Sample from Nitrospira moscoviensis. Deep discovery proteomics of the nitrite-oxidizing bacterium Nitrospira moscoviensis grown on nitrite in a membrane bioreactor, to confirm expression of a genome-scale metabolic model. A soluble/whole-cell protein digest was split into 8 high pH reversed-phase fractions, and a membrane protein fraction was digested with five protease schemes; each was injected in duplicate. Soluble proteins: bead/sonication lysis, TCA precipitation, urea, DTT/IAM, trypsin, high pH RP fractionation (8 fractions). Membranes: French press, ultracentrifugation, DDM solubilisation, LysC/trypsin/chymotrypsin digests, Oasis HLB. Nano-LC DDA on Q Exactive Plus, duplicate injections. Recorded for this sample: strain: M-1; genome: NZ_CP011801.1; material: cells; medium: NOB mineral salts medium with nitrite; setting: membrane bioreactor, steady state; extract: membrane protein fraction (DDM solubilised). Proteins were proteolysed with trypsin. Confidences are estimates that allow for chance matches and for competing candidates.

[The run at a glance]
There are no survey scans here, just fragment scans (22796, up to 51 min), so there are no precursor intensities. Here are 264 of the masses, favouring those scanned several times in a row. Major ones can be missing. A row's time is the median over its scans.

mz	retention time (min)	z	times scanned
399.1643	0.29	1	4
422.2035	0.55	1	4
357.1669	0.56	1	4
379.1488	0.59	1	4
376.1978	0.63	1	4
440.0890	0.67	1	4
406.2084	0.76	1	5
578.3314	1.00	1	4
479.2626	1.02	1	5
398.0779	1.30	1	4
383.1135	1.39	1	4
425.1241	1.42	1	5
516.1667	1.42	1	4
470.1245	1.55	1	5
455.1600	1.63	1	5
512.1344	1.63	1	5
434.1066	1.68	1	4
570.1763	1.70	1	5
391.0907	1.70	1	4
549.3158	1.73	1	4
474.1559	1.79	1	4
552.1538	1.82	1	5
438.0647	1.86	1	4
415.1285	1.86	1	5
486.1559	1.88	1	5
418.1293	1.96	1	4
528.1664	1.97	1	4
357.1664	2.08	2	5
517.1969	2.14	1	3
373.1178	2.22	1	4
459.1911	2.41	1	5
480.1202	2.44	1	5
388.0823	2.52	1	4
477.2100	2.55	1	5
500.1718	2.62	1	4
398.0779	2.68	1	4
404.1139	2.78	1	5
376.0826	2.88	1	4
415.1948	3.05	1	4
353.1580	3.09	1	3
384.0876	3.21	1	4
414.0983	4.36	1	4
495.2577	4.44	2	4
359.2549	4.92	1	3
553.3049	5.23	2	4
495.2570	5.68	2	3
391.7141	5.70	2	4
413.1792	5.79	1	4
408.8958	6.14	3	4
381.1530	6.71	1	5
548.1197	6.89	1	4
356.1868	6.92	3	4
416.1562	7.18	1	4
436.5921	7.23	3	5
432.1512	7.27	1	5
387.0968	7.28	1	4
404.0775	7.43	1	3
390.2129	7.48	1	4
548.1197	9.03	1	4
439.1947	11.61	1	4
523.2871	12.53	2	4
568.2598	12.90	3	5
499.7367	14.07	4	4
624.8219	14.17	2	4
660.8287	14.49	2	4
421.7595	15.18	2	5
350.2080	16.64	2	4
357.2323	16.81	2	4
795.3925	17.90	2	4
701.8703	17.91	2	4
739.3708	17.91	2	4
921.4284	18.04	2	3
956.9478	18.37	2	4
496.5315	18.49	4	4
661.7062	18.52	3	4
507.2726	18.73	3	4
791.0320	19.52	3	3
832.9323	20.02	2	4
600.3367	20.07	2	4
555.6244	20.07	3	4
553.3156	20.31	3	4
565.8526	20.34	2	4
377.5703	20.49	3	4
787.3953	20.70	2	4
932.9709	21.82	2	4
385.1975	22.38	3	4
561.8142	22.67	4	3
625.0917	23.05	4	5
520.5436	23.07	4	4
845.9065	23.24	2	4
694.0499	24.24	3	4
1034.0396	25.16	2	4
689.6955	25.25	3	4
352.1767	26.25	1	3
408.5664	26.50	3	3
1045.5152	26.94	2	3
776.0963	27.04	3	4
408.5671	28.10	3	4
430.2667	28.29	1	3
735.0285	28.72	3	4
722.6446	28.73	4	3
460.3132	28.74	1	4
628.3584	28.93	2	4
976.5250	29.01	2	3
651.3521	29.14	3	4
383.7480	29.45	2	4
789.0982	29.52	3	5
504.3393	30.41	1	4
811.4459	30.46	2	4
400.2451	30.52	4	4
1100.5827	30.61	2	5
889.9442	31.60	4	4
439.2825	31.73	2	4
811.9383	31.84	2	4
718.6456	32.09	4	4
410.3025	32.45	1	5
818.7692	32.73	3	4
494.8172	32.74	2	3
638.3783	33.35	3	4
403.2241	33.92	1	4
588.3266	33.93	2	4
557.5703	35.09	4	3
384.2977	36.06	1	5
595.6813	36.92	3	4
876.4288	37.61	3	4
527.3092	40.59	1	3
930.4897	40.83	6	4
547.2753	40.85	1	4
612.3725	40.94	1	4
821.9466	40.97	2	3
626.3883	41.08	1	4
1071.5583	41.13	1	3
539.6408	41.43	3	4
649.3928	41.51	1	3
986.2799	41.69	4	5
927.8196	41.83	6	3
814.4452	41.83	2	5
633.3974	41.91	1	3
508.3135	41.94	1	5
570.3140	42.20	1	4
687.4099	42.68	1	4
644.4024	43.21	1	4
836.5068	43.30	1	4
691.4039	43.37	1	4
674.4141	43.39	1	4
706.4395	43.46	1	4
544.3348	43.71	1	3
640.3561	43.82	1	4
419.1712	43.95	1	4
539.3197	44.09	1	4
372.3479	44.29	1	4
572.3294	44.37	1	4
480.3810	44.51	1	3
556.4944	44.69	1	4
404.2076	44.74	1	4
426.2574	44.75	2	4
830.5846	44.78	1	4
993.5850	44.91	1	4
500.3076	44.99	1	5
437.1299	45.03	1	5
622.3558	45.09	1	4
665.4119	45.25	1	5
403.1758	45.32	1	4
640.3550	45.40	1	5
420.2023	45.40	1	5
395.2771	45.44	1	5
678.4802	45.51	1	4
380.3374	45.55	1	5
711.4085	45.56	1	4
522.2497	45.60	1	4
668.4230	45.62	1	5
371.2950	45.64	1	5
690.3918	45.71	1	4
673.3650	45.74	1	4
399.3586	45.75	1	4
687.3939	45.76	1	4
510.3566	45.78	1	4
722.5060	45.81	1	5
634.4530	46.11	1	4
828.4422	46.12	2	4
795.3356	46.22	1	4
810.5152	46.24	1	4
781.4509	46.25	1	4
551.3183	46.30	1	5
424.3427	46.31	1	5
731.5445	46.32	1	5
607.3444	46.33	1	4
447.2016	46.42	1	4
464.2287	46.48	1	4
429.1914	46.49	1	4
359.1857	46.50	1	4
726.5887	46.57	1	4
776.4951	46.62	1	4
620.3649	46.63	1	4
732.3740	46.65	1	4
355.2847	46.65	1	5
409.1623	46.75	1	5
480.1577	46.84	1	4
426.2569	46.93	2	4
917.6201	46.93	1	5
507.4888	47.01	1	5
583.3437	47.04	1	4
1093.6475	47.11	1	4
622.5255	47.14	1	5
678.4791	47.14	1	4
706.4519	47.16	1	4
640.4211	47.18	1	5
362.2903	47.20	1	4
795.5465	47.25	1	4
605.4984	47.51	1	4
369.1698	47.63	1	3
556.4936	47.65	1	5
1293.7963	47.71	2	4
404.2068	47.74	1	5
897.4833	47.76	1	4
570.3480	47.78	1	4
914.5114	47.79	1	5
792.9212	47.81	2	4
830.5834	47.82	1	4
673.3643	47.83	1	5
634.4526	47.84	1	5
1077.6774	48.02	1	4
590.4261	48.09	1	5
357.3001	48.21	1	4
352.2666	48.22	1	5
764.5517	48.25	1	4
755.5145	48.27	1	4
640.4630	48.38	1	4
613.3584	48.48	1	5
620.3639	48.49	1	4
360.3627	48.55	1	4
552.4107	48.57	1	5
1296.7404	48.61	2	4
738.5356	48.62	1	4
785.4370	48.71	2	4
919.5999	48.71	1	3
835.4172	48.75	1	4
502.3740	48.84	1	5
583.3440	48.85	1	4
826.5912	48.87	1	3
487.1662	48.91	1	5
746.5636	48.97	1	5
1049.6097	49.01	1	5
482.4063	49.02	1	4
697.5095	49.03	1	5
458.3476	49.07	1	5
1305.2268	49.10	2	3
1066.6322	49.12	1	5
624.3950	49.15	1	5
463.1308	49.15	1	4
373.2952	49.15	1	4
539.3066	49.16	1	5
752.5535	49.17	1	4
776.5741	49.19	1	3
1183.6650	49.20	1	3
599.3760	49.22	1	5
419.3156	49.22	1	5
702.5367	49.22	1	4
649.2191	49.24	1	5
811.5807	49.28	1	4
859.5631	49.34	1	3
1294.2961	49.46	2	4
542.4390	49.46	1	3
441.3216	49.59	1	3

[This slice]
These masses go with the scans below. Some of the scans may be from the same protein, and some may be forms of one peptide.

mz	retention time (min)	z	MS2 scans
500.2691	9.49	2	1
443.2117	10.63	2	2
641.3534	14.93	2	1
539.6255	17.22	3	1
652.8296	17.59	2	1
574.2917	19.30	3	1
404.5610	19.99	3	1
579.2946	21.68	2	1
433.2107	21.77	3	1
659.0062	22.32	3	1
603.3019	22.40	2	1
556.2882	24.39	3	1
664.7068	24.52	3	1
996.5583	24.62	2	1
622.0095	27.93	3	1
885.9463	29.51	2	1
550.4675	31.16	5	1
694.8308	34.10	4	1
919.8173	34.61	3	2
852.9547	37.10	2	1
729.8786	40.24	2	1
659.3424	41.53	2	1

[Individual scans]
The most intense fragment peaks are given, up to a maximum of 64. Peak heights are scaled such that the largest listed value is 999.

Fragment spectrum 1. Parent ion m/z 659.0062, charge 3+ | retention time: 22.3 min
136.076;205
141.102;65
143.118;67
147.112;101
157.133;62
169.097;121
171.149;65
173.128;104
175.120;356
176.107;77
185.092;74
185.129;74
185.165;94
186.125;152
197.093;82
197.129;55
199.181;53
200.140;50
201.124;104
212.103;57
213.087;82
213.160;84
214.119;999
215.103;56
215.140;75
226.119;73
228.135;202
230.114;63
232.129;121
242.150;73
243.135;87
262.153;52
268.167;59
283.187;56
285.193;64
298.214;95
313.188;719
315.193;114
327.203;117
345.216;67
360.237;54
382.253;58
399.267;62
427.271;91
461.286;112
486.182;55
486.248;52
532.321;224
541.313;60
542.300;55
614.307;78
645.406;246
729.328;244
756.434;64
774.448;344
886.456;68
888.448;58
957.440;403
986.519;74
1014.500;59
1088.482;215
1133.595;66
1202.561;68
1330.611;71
Putative peptide: NRNTQDIDMIELATGKR (confidence 99%)
Protein: Protein TolB (tolB, A0A0K2GGW8)
Assignments: y1 = 175.120 | internal ATG-H2O = 212.103 | internal ATG = 230.114 | y3 = 360.237 | y4 = 461.286 | b4 = 486.248 | y5 = 532.321 | b5 = 614.307 | y6 = 645.406 | b6 = 729.328 | y7-H2O = 756.434 | y7 = 774.448 | b8 = 957.440 | b9 = 1088.482 | y10 = 1133.595 | b11 = 1330.611

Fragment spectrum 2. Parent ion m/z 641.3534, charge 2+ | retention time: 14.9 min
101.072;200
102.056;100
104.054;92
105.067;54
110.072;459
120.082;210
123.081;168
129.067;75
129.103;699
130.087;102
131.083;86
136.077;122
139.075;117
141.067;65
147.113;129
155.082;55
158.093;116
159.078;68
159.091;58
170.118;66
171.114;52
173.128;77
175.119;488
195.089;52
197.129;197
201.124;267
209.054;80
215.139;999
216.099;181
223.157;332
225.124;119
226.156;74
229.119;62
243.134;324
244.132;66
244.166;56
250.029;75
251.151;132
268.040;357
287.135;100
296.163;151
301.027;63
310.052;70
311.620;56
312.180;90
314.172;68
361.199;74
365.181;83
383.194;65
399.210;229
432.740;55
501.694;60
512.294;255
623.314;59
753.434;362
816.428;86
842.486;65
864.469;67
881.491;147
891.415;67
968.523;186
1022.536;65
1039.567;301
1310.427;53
Putative peptide: EIASQLQLSHR (confidence 99%)
Protein: Response regulator, LuxR family (NITMOv2_4038, A0A0K2GIJ7)
Assignments: immonium Q = 101.072 | a1 = 102.056 | immonium H = 110.072 | internal AS-CO = 131.083 | internal AS-H2O = 141.067 | y1-NH3 = 158.093 | internal AS = 159.078 | internal LS-CO = 173.128 | y1 = 175.119 | internal LS = 201.124 | a2 = 215.139 | internal SQ = 216.099 | b2-H2O = 225.124 | b2 = 243.134 | internal ASQ = 287.135 | b3-H2O = 296.163 | y2 = 312.180 | b3 = 314.172 | b4-H2O = 383.194 | y3 = 399.210 | y7-NH3(2+) = 432.740 | y4 = 512.294 | y6 = 753.434 | y7-NH3 = 864.469 | y7 = 881.491 | y8 = 968.523 | y9-NH3 = 1022.536 | y9 = 1039.567

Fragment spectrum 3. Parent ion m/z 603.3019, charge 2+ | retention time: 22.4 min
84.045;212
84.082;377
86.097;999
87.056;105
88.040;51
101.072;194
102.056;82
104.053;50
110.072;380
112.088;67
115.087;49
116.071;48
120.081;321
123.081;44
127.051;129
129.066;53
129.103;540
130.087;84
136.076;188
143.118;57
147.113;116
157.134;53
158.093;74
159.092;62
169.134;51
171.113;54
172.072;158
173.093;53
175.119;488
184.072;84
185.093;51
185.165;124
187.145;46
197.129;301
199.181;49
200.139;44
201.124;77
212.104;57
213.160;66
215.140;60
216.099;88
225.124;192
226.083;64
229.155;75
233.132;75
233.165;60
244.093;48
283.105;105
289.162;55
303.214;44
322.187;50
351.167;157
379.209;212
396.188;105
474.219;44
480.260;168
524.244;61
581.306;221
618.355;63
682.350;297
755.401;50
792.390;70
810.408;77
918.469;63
Putative peptide: [Gln->pyro-Glu]-QLGNQTTTGFR (confidence 99%)
Protein: Outer membrane protein assembly factor BamA (NITMOv2_3540, A0A0K2GH52)
Assignments: a1 = 84.045 | immonium L/I = 86.097 | immonium N = 87.056 | immonium Q = 101.072 | immonium R-NH3 = 112.088 | immonium F = 120.081 | internal LG-CO = 143.118 | y1-NH3 = 158.093 | internal LG = 171.113 | internal GN = 172.072 | y1 = 175.119 | a2 = 197.129 | b2 = 225.124 | y2 = 322.187 | y3 = 379.209 | b4 = 396.188 | y4 = 480.260 | b5 = 524.244 | y5 = 581.306 | y6 = 682.350 | y7-H2O = 792.390 | y7 = 810.408

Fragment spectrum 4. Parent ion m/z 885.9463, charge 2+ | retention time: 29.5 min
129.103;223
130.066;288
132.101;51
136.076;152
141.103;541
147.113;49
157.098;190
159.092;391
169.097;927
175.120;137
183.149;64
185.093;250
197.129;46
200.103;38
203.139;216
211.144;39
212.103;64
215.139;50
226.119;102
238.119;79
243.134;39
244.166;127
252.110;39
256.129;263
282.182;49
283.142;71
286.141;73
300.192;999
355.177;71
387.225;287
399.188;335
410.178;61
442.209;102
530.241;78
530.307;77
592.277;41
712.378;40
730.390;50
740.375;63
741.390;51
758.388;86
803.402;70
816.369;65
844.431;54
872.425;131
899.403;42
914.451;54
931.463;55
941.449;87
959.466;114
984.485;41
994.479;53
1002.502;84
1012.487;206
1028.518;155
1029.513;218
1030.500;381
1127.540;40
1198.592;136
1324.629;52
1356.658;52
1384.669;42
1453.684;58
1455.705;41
Putative peptide: ITFTGTHNSAPAWSPAL (confidence 99%)
Protein: Protein TolB (tolB, A0A0K2GGW8)
Assignments: y1 = 132.101 | immonium W = 159.092 | b2-H2O = 197.129 | y2 = 203.139 | b2 = 215.139 | internal SAP-H2O = 238.119 | internal SAP = 256.129 | y3-H2O = 282.182 | y3 = 300.192 | internal PAW = 355.177 | y4 = 387.225 | internal GTHN = 410.178 | internal PAWS = 442.209 | a7 = 730.390 | b7-H2O = 740.375 | y7 = 741.390 | b7 = 758.388 | a8 = 844.431 | b8 = 872.425 | b9-H2O = 941.449 | b9 = 959.466 | a10 = 1002.502 | b10-H2O = 1012.487 | b10 = 1030.500 | b11 = 1127.540 | b12 = 1198.592 | b13 = 1384.669 | b14-H2O = 1453.684
Probably co-isolated: DGIFM[Oxidation]SWKDQQSALPQSADNQLR, charge 3, m/z 884.42; its peaks: y1 = 175.120 | b3 = 286.141 | y4 = 530.307 | y7 = 803.402 | y8 = 931.463 | y9 = 1028.518

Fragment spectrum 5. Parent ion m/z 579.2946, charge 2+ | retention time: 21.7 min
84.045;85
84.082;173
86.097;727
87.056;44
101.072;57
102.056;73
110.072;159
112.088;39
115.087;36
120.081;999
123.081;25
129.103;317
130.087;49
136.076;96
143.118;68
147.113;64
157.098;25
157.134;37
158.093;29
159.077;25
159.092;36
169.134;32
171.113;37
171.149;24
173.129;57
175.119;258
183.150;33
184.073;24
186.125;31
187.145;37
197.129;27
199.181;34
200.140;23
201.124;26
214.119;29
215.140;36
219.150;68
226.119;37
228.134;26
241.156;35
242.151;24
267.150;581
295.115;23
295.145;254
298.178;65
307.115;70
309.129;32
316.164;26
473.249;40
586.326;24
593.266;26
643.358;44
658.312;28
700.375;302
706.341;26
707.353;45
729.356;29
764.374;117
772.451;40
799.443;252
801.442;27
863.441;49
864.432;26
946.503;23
Putative peptide: FFVGGINTM[Oxidation]R (confidence 90%)
Protein: Outer membrane protein assembly factor BamA (NITMOv2_3540, A0A0K2GH52)
Assignments: immonium L/I = 86.097 | immonium N = 87.056 | immonium R-NH3 = 112.088 | immonium F = 120.081 | internal VG-CO = 129.103 | internal GI-CO = 143.118 | internal VG = 157.098 | y1-NH3 = 158.093 | internal GI = 171.113 | y1 = 175.119 | internal IN-CO = 200.140 | internal VGG = 214.119 | internal IN = 228.134 | a2 = 267.150 | b2 = 295.145 | y4-CH4SO = 473.249 | y6-CH4SO = 643.358 | y7-CH4SO = 700.375 | y6 = 707.353 | y7 = 764.374 | y8-CH4SO = 799.443 | y8 = 863.441

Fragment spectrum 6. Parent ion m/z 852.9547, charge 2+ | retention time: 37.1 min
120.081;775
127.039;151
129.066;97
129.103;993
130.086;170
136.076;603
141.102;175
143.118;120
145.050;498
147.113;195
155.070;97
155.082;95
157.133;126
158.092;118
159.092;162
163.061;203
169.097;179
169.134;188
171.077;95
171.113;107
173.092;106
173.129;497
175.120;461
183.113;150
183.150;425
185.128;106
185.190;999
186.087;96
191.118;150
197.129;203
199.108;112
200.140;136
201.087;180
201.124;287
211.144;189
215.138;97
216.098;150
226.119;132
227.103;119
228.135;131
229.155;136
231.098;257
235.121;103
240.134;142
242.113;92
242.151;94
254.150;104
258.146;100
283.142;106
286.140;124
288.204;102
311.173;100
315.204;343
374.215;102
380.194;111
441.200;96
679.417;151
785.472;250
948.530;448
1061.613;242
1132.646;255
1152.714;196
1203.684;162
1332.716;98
Putative peptide: SIGDEAALYNALLAGAR (confidence 99%)
Protein: Pentapeptide repeat protein (NITMOv2_3836, A0A0K2GGY8)
Assignments: immonium Y = 136.076 | y1-NH3 = 158.092 | a2 = 173.129 | y1 = 175.120 | b2-H2O = 183.113 | b2 = 201.124 | b3-H2O = 240.134 | internal LAG = 242.151 | b3 = 258.146 | internal IGD = 286.140 | y4 = 374.215 | y8 = 785.472 | y9 = 948.530 | y10 = 1061.613 | y11 = 1132.646 | y12 = 1203.684 | y13 = 1332.716

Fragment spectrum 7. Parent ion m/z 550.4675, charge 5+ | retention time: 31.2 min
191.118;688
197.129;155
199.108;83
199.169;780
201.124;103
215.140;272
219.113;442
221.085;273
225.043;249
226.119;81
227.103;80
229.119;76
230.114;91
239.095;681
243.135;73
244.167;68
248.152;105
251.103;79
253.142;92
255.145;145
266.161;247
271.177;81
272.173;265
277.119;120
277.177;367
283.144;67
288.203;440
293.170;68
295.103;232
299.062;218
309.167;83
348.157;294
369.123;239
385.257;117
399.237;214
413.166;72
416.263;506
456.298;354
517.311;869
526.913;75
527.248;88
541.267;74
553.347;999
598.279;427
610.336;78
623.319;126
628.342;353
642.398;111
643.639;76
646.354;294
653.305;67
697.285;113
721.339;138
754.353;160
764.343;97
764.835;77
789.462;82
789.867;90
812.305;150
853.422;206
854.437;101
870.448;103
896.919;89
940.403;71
Putative peptide: HKLEDMVKDSEEHVDYFETQLR (confidence 99%)
Protein: Bacterioferritin (bfrA, A0A0K2G9N6)
Assignments: b2-H2O = 248.152 | b2 = 266.161 | y2-NH3 = 271.177 | y2 = 288.203 | y3-NH3 = 399.237 | y3 = 416.263 | y4 = 517.311 | b13(3+) = 526.913 | b13(3+)+i = 527.248 | b15(3+) = 598.279 | b5 = 623.319 | y5-H2O = 628.342 | y5 = 646.354 | b12(2+) = 721.339 | b6 = 754.353 | b13(2+) = 789.867 | b7 = 853.422 | b15(2+) = 896.919

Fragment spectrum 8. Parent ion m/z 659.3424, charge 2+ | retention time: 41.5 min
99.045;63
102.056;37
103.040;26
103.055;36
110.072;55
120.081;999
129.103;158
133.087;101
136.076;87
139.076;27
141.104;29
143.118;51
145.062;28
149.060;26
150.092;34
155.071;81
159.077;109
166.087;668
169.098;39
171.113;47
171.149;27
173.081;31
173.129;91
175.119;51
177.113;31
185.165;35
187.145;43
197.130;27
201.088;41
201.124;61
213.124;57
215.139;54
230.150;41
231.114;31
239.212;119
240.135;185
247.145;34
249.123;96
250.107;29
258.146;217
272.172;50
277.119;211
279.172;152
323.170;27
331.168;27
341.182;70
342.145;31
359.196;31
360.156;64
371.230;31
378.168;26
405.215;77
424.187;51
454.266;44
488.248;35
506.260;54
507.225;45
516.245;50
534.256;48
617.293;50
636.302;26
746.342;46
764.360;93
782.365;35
Putative peptide: TGVFEFTIGSLF (confidence 99%)
Protein: Outer membrane protein assembly factor BamA (NITMOv2_3540, A0A0K2GH52)
Assignments: immonium E = 102.056 | immonium F = 120.081 | internal IG-CO = 143.118 | internal GS = 145.062 | b2 = 159.077 | y1 = 166.087 | internal IG = 171.113 | internal SL-CO = 173.129 | internal TI-CO = 187.145 | internal TI-H2O = 197.130 | internal SL = 201.124 | internal TI = 215.139 | a3 = 230.150 | internal FT-H2O = 231.114 | b3-H2O = 240.135 | internal VF = 247.145 | internal FT = 249.123 | b3 = 258.146 | internal FE = 277.119 | y2 = 279.172 | internal TIGS = 359.196 | internal EFT-H2O = 360.156 | internal IGSL = 371.230 | internal EFT = 378.168 | b4 = 405.215 | internal FEF = 424.187 | a5 = 506.260 | b5-H2O = 516.245 | b5 = 534.256 | b7-H2O = 764.360 | b7 = 782.365

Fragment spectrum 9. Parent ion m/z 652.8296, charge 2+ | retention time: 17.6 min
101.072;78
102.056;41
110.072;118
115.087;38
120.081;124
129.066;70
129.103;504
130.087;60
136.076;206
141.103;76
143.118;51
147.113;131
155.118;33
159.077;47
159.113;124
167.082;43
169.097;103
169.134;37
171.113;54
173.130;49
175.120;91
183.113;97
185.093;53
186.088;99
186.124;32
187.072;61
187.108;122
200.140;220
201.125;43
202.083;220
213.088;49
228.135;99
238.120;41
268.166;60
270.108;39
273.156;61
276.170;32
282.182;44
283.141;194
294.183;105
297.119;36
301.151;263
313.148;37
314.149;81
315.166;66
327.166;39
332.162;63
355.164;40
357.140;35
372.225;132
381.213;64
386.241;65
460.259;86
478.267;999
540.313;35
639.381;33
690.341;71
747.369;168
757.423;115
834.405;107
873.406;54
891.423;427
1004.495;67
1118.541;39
Putative peptide: VSNLGSGPDPSFK (confidence 99%)
Protein: Protein TolB (tolB, A0A0K2GGW8)
Assignments: immonium F = 120.081 | y1-H2O = 129.103 | y1-NH3 = 130.087 | internal LG-CO = 143.118 | y1 = 147.113 | a2 = 159.113 | internal PS-H2O = 167.082 | b2-H2O = 169.097 | internal LG = 171.113 | internal PS = 185.093 | b2 = 187.108 | internal NL-CO = 200.140 | internal SN = 202.083 | internal PD = 213.088 | internal NL = 228.135 | internal GPD = 270.108 | a3 = 273.156 | y2-H2O = 276.170 | b3-H2O = 283.141 | y2 = 294.183 | b3 = 301.151 | internal PSF-H2O = 314.149 | internal SNL = 315.166 | internal PSF = 332.162 | internal SGPD = 357.140 | y3 = 381.213 | y4-H2O = 460.259 | y4 = 478.267 | y6 = 690.341 | y7 = 747.369 | y8 = 834.405 | y9-H2O = 873.406 | y9 = 891.423 | y11 = 1118.541

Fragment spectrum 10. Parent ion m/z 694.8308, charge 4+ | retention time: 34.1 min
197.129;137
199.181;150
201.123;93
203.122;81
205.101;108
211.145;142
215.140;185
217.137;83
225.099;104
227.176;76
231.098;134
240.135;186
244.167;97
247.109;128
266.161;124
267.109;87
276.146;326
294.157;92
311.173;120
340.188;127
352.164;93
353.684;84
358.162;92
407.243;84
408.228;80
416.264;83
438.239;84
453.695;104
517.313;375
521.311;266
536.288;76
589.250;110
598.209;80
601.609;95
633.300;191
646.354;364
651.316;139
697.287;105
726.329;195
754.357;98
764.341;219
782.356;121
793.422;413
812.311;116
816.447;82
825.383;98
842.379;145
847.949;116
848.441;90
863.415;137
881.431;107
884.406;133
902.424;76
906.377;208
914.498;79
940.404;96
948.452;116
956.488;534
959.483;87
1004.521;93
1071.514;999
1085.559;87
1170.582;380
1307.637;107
Relative to scan 7, this peptide measures about 27.99 Da heavier. Recurring here: that scan's y3, y4 and y5. Shifted by that mass: scan 7's b2 to 294.157, b5 to 651.316, b6 to 782.356, b7 to 881.431.
Putative peptide: [Formyl]-HKLEDMVKDSEEHVDYFETQLR (confidence 80%); alternatively HK[Formyl]LEDMVKDSEEHVDYFETQLR (confidence 10%)
The site of the modification is ambiguous.
Protein: Bacterioferritin (bfrA, A0A0K2G9N6)
Assignments, assuming the first: internal ET = 231.098 | a2 = 266.161 | internal EH = 267.109 | b2-H2O = 276.146 | b2 = 294.157 | internal HVD = 352.164 | internal LED = 358.162 | b3 = 407.243 | y3 = 416.264 | y4 = 517.313 | b4 = 536.288 | b5-H2O = 633.300 | y5 = 646.354 | b5 = 651.316 | b12-H2O(2+) = 726.329 | a6 = 754.357 | b6-H2O = 764.341 | b6 = 782.356 | y6 = 793.422 | b7-H2O = 863.415 | b7 = 881.431 | y14(2+) = 884.406 | y15(2+) = 948.452 | y7 = 956.488 | y8 = 1071.514 | y9 = 1170.582 | y10 = 1307.637

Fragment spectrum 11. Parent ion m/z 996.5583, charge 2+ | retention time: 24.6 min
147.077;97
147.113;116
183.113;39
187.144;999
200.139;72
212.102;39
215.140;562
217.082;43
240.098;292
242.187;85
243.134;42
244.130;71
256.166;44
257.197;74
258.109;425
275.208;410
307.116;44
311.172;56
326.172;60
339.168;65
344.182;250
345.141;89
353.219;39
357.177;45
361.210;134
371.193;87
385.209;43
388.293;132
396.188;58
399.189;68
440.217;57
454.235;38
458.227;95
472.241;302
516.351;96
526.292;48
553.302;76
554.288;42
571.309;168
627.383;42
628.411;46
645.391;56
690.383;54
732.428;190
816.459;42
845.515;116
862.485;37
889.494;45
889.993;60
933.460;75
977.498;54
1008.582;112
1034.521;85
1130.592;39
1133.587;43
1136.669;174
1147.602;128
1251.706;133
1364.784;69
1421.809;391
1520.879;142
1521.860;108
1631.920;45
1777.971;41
Putative peptide: TIEQVGLDKYLSEQIKK (confidence 99%)
Protein: Bacterioferritin (bfrA, A0A0K2G9N6)
Assignments: y1 = 147.113 | a2 = 187.144 | b2 = 215.140 | internal SE = 217.082 | internal EQ-H2O = 240.098 | internal IK = 242.187 | internal IE = 243.134 | internal DK = 244.130 | y2-H2O = 257.197 | internal EQ = 258.109 | y2 = 275.208 | b3-H2O = 326.172 | internal EQV-H2O = 339.168 | b3 = 344.182 | internal SEQ = 345.141 | internal EQV = 357.177 | internal IEQ = 371.193 | internal VGLD = 385.209 | y3 = 388.293 | b4-H2O = 454.235 | internal LSEQ = 458.227 | b4 = 472.241 | y4 = 516.351 | b5-H2O = 553.302 | b5-NH3 = 554.288 | b5 = 571.309 | y5-H2O = 627.383 | y5 = 645.391 | y6 = 732.428 | y14-NH3(2+) = 816.459 | y7 = 845.515 | y15(2+) = 889.494 | y15(2+)+i = 889.993 | y8 = 1008.582 | y9 = 1136.669 | b10 = 1147.602 | y10 = 1251.706 | y11 = 1364.784 | y12 = 1421.809 | y13 = 1520.879 | y14-NH3 = 1631.920 | y15 = 1777.971

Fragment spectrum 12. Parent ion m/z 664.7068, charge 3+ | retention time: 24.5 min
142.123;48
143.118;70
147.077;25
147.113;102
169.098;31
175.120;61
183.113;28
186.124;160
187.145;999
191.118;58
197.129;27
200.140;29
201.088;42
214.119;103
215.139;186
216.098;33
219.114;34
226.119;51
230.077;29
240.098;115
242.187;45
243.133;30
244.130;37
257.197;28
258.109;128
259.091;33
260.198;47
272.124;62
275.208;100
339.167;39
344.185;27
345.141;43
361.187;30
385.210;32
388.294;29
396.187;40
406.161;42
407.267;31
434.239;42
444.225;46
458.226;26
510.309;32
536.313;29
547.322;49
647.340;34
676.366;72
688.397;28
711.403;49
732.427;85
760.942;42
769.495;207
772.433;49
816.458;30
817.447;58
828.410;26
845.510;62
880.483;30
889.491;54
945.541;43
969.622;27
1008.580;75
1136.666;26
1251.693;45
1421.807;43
Same neutral mass as scan 11, at another charge and at about the same time. Recurring here: scan 11's y3, y6, y7, y8, y9, y10, y12 and y15(2+).
Putative peptide: TIEQVGLDKYLSEQIKK (confidence 99%)
Protein: Bacterioferritin (bfrA, A0A0K2G9N6)
Assignments: y1 = 147.113 | a2 = 187.145 | b2-H2O = 197.129 | b2 = 215.139 | internal EQ-H2O = 240.098 | internal IK = 242.187 | internal IE = 243.133 | internal DK = 244.130 | y2-H2O = 257.197 | internal EQ = 258.109 | y2 = 275.208 | b3 = 344.185 | internal SEQ = 345.141 | internal VGLD = 385.210 | y3 = 388.294 | internal LSEQ = 458.226 | y12(2+) = 711.403 | y6 = 732.427 | y13(2+) = 760.942 | y14-NH3(2+) = 816.458 | y7 = 845.510 | y15-H2O(2+) = 880.483 | y15(2+) = 889.491 | y8 = 1008.580 | y9 = 1136.666 | y10 = 1251.693 | y12 = 1421.807

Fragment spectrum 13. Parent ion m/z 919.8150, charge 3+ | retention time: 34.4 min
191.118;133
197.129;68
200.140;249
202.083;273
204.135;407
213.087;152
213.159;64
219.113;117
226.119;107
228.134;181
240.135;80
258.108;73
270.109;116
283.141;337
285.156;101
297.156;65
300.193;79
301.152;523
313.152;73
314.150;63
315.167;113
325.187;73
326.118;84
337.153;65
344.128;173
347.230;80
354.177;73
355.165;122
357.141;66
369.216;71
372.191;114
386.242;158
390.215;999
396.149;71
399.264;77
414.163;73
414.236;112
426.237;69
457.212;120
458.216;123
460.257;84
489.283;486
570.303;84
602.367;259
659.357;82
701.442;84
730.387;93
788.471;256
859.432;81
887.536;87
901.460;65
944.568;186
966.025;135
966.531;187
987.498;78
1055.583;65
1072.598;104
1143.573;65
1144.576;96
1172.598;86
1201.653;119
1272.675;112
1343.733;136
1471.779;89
Putative peptide: VSNLGSGPDPSFKQAAEQGVSVIVWGK (confidence 99%)
Protein: Protein TolB (tolB, A0A0K2GGW8)
Assignments: internal NL-CO = 200.140 | internal SN = 202.083 | y2 = 204.135 | internal PD = 213.087 | internal VI = 213.159 | internal NL = 228.134 | internal EQ = 258.108 | internal GPD = 270.109 | b3-H2O = 283.141 | internal NLG = 285.156 | internal SNL-H2O = 297.156 | internal SVI = 300.193 | b3 = 301.152 | internal SNL = 315.167 | internal SGPD = 357.141 | internal SNLG = 372.191 | a4 = 386.242 | y3 = 390.215 | internal VSVI = 399.264 | b4 = 414.236 | internal PSFK = 460.257 | y4 = 489.283 | y5 = 602.367 | internal PSFKQA = 659.357 | y6 = 701.442 | y7 = 788.471 | y8 = 887.536 | y18(2+) = 966.025 | y18(2+)+i = 966.531 | y10-NH3 = 1055.583 | y23(2+) = 1172.598 | y11 = 1201.653 | y13 = 1343.733

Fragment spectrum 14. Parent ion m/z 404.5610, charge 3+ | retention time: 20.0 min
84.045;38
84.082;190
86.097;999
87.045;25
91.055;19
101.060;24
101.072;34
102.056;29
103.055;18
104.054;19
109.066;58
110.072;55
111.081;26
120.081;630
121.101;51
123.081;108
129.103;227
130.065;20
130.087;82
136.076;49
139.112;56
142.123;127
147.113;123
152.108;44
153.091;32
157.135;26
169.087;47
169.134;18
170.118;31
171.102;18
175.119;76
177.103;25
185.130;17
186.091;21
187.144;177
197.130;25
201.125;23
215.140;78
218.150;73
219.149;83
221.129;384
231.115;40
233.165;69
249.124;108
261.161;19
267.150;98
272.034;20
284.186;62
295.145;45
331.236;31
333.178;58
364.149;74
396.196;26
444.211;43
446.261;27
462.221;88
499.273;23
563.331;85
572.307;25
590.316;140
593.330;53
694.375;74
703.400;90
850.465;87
Putative peptide: LTFFIKEGEK (confidence 99%)
Protein: Outer membrane protein assembly factor BamA (NITMOv2_3540, A0A0K2GH52)
Assignments: immonium E-H2O = 84.045 | immonium K-NH3 = 84.082 | immonium L/I = 86.097 | immonium E = 102.056 | immonium F = 120.081 | y1-H2O = 129.103 | y1-NH3 = 130.087 | y1 = 147.113 | a2 = 187.144 | b2-H2O = 197.130 | b2 = 215.140 | internal TF-CO = 221.129 | internal TF-H2O = 231.115 | internal FI-CO = 233.165 | internal TF = 249.124 | internal FI = 261.161 | internal FF-CO = 267.150 | internal FF = 295.145 | y3 = 333.178 | internal TFF = 396.196 | y4-H2O = 444.211 | y4 = 462.221 | y8(2+) = 499.273 | y5-H2O = 572.307 | y5 = 590.316 | y6 = 703.400 | y7 = 850.465

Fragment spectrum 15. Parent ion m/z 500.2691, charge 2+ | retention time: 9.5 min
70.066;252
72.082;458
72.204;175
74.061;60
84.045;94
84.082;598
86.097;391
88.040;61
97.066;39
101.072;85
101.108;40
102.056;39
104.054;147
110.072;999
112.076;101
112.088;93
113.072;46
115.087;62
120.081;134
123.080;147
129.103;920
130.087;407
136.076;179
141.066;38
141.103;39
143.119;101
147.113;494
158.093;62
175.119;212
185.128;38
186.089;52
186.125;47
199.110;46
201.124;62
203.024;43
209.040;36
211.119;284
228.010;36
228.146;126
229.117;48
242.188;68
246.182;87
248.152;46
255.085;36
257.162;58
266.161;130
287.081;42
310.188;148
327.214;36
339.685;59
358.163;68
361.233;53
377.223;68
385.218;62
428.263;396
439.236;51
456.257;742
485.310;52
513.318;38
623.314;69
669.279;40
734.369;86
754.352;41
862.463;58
Relative to scan 7, the neutral mass is about 1748.78 Da lighter. Recurring here: that scan's b2, b5 and b6.
Putative peptide: HKLEDMVK (confidence 98%)
Protein: Bacterioferritin (bfrA, A0A0K2G9N6)
Assignments: immonium V = 72.082 | immonium E-H2O = 84.045 | immonium K-NH3 = 84.082 | immonium L/I = 86.097 | immonium D = 88.040 | immonium K = 101.108 | immonium E = 102.056 | immonium M = 104.054 | immonium H = 110.072 | y1-H2O = 129.103 | y1-NH3 = 130.087 | y1 = 147.113 | y2 = 246.182 | b2-H2O = 248.152 | b2 = 266.161 | internal LED = 358.163 | b3-H2O = 361.233 | y3 = 377.223 | b5 = 623.314 | y6 = 734.369 | b6 = 754.352 | y7 = 862.463

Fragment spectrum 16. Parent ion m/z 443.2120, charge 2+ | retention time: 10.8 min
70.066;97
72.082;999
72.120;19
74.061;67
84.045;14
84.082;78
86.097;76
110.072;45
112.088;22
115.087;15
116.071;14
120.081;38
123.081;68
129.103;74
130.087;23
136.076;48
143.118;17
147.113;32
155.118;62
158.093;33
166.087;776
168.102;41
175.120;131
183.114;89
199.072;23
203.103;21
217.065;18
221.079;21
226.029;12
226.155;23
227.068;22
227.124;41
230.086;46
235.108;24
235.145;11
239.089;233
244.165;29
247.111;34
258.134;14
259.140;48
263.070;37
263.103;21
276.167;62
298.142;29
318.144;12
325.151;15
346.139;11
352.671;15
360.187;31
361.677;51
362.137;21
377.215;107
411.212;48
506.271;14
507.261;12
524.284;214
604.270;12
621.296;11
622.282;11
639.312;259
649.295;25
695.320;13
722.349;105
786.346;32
Putative peptide: VM[Oxidation]DFTTR (confidence 99%)
Protein: Bacterioferritin (bfrA, A0A0K2G9N6)
Assignments: immonium V = 72.082 | immonium T = 74.061 | immonium R-NH3 = 112.088 | immonium F = 120.081 | y1-NH3 = 158.093 | y1 = 175.120 | b2-CH4SO = 183.114 | internal TT = 203.103 | internal DF-CO = 235.108 | b2 = 247.111 | y2-NH3 = 259.140 | internal M[Oxidation]D = 263.070 | internal DF = 263.103 | y2 = 276.167 | b3-CH4SO = 298.142 | y3-NH3 = 360.187 | b3 = 362.137 | y3 = 377.215 | prec-CH4SO(2+) = 411.212 | y4-H2O = 506.271 | y4-NH3 = 507.261 | y4 = 524.284 | y5-H2O = 621.296 | y5-NH3 = 622.282 | y5 = 639.312 | y6-CH4SO = 722.349 | y6 = 786.346

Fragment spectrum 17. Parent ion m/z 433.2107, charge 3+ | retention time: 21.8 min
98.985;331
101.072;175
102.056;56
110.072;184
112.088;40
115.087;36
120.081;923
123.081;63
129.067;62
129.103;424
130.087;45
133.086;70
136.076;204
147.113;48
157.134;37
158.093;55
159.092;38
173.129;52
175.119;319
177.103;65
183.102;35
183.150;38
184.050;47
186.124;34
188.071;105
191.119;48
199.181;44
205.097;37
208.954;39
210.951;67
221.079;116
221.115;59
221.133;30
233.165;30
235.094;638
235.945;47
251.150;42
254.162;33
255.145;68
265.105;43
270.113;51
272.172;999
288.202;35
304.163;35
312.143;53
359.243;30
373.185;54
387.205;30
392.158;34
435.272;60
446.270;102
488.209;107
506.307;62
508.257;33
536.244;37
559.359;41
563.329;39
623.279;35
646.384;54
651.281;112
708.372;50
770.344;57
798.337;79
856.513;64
Putative peptide: DTRDYFLDPR (confidence 99%)
Protein: Outer membrane protein assembly factor BamA (NITMOv2_3540, A0A0K2GH52)
Assignments: immonium R-NH3 = 112.088 | immonium F = 120.081 | immonium Y = 136.076 | y1-NH3 = 158.093 | y1 = 175.119 | y2-H2O = 254.162 | y2-NH3 = 255.145 | y2 = 272.172 | b3 = 373.185 | y3 = 387.205 | b4 = 488.209 | internal TRDY = 536.244 | a5 = 623.279 | b5 = 651.281 | a6 = 770.344 | b6 = 798.337

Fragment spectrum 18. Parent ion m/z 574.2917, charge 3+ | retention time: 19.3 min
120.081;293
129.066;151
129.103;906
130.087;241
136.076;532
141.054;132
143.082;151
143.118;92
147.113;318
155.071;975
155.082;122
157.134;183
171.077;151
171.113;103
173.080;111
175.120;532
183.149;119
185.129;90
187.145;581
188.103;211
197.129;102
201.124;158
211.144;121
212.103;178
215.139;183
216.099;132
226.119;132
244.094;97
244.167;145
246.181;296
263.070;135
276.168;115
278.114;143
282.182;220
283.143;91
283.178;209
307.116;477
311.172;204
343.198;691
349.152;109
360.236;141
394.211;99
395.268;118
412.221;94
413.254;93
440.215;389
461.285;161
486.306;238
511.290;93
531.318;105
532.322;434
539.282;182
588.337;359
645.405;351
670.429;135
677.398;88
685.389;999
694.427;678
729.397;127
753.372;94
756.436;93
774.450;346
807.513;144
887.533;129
Relative to scan 1, the neutral mass is about 254.14 Da lighter. Recurring here: scan 1's y1, y3, y4, y5, y6 and y7.
Putative peptide: NTQDIDM[Oxidation]IELATGKR (confidence 99%)
Protein: Protein TolB (tolB, A0A0K2GGW8)
Assignments: y1 = 175.120 | a2 = 188.103 | b2 = 216.099 | y3 = 360.236 | y4 = 461.285 | y5 = 532.322 | y6 = 645.405 | y7-H2O = 756.436 | y7 = 774.450 | y8 = 887.533

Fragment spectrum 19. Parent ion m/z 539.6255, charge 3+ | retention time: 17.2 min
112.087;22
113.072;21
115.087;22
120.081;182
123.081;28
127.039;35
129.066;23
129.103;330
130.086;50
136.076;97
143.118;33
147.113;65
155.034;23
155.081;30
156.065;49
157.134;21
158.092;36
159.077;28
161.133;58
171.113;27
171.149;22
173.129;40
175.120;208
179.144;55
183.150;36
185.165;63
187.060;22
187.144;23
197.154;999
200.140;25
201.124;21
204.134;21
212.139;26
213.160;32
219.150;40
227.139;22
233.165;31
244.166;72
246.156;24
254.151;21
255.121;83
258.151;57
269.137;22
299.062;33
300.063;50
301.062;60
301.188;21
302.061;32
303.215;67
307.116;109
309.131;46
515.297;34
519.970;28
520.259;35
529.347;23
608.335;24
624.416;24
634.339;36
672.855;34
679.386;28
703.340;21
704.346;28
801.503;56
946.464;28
Putative peptide: no peptide assigned

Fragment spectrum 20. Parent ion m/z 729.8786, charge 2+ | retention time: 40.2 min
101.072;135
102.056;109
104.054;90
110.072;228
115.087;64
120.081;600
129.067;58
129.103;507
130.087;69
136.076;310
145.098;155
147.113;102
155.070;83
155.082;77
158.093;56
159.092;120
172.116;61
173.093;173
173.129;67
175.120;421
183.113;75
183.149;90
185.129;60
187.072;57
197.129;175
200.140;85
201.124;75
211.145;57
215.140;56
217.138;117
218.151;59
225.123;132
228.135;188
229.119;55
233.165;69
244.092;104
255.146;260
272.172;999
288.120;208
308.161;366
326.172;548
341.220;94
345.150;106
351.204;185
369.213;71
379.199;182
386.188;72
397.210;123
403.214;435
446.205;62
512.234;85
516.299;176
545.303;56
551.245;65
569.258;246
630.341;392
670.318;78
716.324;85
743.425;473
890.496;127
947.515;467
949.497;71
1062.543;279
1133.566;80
Putative peptide: [Gln->pyro-Glu]-QLTADGFLNLMPR (confidence 99%)
Protein: Protein TolB (tolB, A0A0K2GGW8)
Assignments: immonium Q = 101.072 | immonium M = 104.054 | immonium F = 120.081 | internal TA-CO = 145.098 | internal TA-H2O = 155.082 | y1-NH3 = 158.093 | internal TA = 173.093 | y1 = 175.120 | internal AD = 187.072 | a2 = 197.129 | internal LN-CO = 200.140 | internal LT = 215.140 | b2 = 225.123 | internal LN = 228.135 | internal ADG = 244.092 | y2-NH3 = 255.146 | y2 = 272.172 | internal TAD = 288.120 | b3-H2O = 308.161 | b3 = 326.172 | internal LNL = 341.220 | a4 = 369.213 | b4-H2O = 379.199 | y3-NH3 = 386.188 | b4 = 397.210 | y3 = 403.214 | b5 = 512.234 | y4 = 516.299 | b6-H2O = 551.245 | b6 = 569.258 | y5 = 630.341 | b7 = 716.324 | y6 = 743.425 | y7 = 890.496 | y8 = 947.515 | y9 = 1062.543

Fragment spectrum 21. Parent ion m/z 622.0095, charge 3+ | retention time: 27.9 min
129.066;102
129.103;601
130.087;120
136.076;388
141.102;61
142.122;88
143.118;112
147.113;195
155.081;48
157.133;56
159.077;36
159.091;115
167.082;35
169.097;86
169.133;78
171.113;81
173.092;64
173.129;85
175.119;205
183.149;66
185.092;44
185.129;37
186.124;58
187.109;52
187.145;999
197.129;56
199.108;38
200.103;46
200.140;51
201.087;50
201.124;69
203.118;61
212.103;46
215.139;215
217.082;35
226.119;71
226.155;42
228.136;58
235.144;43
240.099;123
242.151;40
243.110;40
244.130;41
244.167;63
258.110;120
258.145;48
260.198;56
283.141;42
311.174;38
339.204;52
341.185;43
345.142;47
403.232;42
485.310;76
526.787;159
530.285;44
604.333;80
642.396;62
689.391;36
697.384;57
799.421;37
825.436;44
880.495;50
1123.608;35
Against scan 12, this peptide measures about 128.09 Da lighter. The peaks in common include scan 12's b2 and y1. Shifted by that mass, divided by the ion's charge: scan 12's y3 to 260.198 (y2 here), y6 to 604.333 (y5 here), y10 to 1123.608 (y9 here), y15(2+) to 825.436 (y14(2+) here).
Putative peptide: TIEQVGLDKYLSEQIK (confidence 90%)
Protein: Bacterioferritin (bfrA, A0A0K2G9N6)
Assignments: y1-H2O = 129.103 | y1-NH3 = 130.087 | immonium Y = 136.076 | y1 = 147.113 | a2 = 187.145 | b2-H2O = 197.129 | b2 = 215.139 | y2 = 260.198 | internal SEQ = 345.142 | y5 = 604.333 | y14(2+) = 825.436 | y9 = 1123.608

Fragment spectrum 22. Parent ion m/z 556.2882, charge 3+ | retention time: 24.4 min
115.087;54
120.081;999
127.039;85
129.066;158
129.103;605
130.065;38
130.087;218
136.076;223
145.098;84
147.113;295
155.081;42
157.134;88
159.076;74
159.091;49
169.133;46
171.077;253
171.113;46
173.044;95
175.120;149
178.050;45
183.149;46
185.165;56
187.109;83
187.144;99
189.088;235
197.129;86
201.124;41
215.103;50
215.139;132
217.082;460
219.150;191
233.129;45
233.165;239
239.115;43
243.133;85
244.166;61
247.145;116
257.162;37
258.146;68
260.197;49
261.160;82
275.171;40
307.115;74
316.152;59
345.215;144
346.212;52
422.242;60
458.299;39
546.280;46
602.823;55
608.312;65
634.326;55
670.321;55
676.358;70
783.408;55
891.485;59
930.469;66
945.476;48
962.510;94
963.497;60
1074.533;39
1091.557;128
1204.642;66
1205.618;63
Putative peptide: TDVFLEATRPDFQK (confidence 99%)
Protein: Protein TolB (tolB, A0A0K2GGW8)
Assignments: immonium F = 120.081 | y1-H2O = 129.103 | y1-NH3 = 130.087 | y1 = 147.113 | internal DV-CO = 187.109 | a2 = 189.088 | internal DV = 215.103 | internal LE-CO = 215.139 | b2 = 217.082 | internal VF-CO = 219.150 | internal FL-CO = 233.165 | internal LE = 243.133 | internal VF = 247.145 | y2-H2O = 257.162 | y2-NH3 = 258.146 | internal FL = 261.160 | y2 = 275.171 | b3 = 316.152 | y3 = 422.242 | y9(2+) = 546.280 | y10(2+) = 602.823 | y5 = 634.326 | y11(2+) = 676.358 | y13(2+) = 783.408 | y7 = 891.485 | y8-NH3 = 945.476 | y8 = 962.510 | y9-NH3 = 1074.533 | y9 = 1091.557 | y10 = 1204.642

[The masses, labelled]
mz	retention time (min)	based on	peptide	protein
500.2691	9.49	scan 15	HKLEDMVK	bfrA
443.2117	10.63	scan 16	VM[Oxidation]DFTTR	bfrA
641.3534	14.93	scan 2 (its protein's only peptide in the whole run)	EIASQLQLSHR	Response regulator, LuxR family (A0A0K2GIJ7) (rests on one peptide)
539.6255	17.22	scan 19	not assigned	-
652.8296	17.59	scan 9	VSNLGSGPDPSFK	tolB
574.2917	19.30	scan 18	NTQDIDM[Oxidation]IELATGKR	tolB
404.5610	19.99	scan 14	LTFFIKEGEK	Outer membrane protein assembly factor BamA (A0A0K2GH52)
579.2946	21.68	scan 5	FFVGGINTM[Oxidation]R	Outer membrane protein assembly factor BamA (A0A0K2GH52)
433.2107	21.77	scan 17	DTRDYFLDPR	Outer membrane protein assembly factor BamA (A0A0K2GH52)
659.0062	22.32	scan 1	NRNTQDIDMIELATGKR	tolB
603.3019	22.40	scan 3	[Gln->pyro-Glu]-QLGNQTTTGFR	Outer membrane protein assembly factor BamA (A0A0K2GH52)
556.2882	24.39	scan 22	TDVFLEATRPDFQK	tolB
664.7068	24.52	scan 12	TIEQVGLDKYLSEQIKK	bfrA
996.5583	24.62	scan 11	TIEQVGLDKYLSEQIKK	bfrA
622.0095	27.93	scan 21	TIEQVGLDKYLSEQIK	bfrA
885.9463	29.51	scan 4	ITFTGTHNSAPAWSPAL	tolB
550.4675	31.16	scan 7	HKLEDMVKDSEEHVDYFETQLR	bfrA
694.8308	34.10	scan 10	[Formyl]-HKLEDMVKDSEEHVDYFETQLR (site uncertain)	bfrA
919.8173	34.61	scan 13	VSNLGSGPDPSFKQAAEQGVSVIVWGK	tolB
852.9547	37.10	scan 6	SIGDEAALYNALLAGAR	Pentapeptide repeat protein (A0A0K2GGY8)
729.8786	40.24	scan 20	[Gln->pyro-Glu]-QLTADGFLNLMPR	tolB
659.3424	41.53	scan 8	TGVFEFTIGSLF	Outer membrane protein assembly factor BamA (A0A0K2GH52)

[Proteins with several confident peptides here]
- Scans 1, 4, 9, 13, 18, 20 and 22: 7 peptides of Protein TolB (tolB, A0A0K2GGW8). These scans cover residues 26-39, 86-112, 203-215, 230-246 and 426-442 of its 442 residues.
- Scans 3, 5, 8, 14 and 17: 5 peptides of Outer membrane protein assembly factor BamA (NITMOv2_3540, A0A0K2GH52). These scans cover residues 184-193, 576-586, 592-601, 665-674 and 769-780 of its 780 residues.
- Scans 7, 10, 11, 12, 15, 16 and 21: 5 peptides of Bacterioferritin (bfrA, A0A0K2G9N6). These scans cover residues 111-156 of its 156 residues.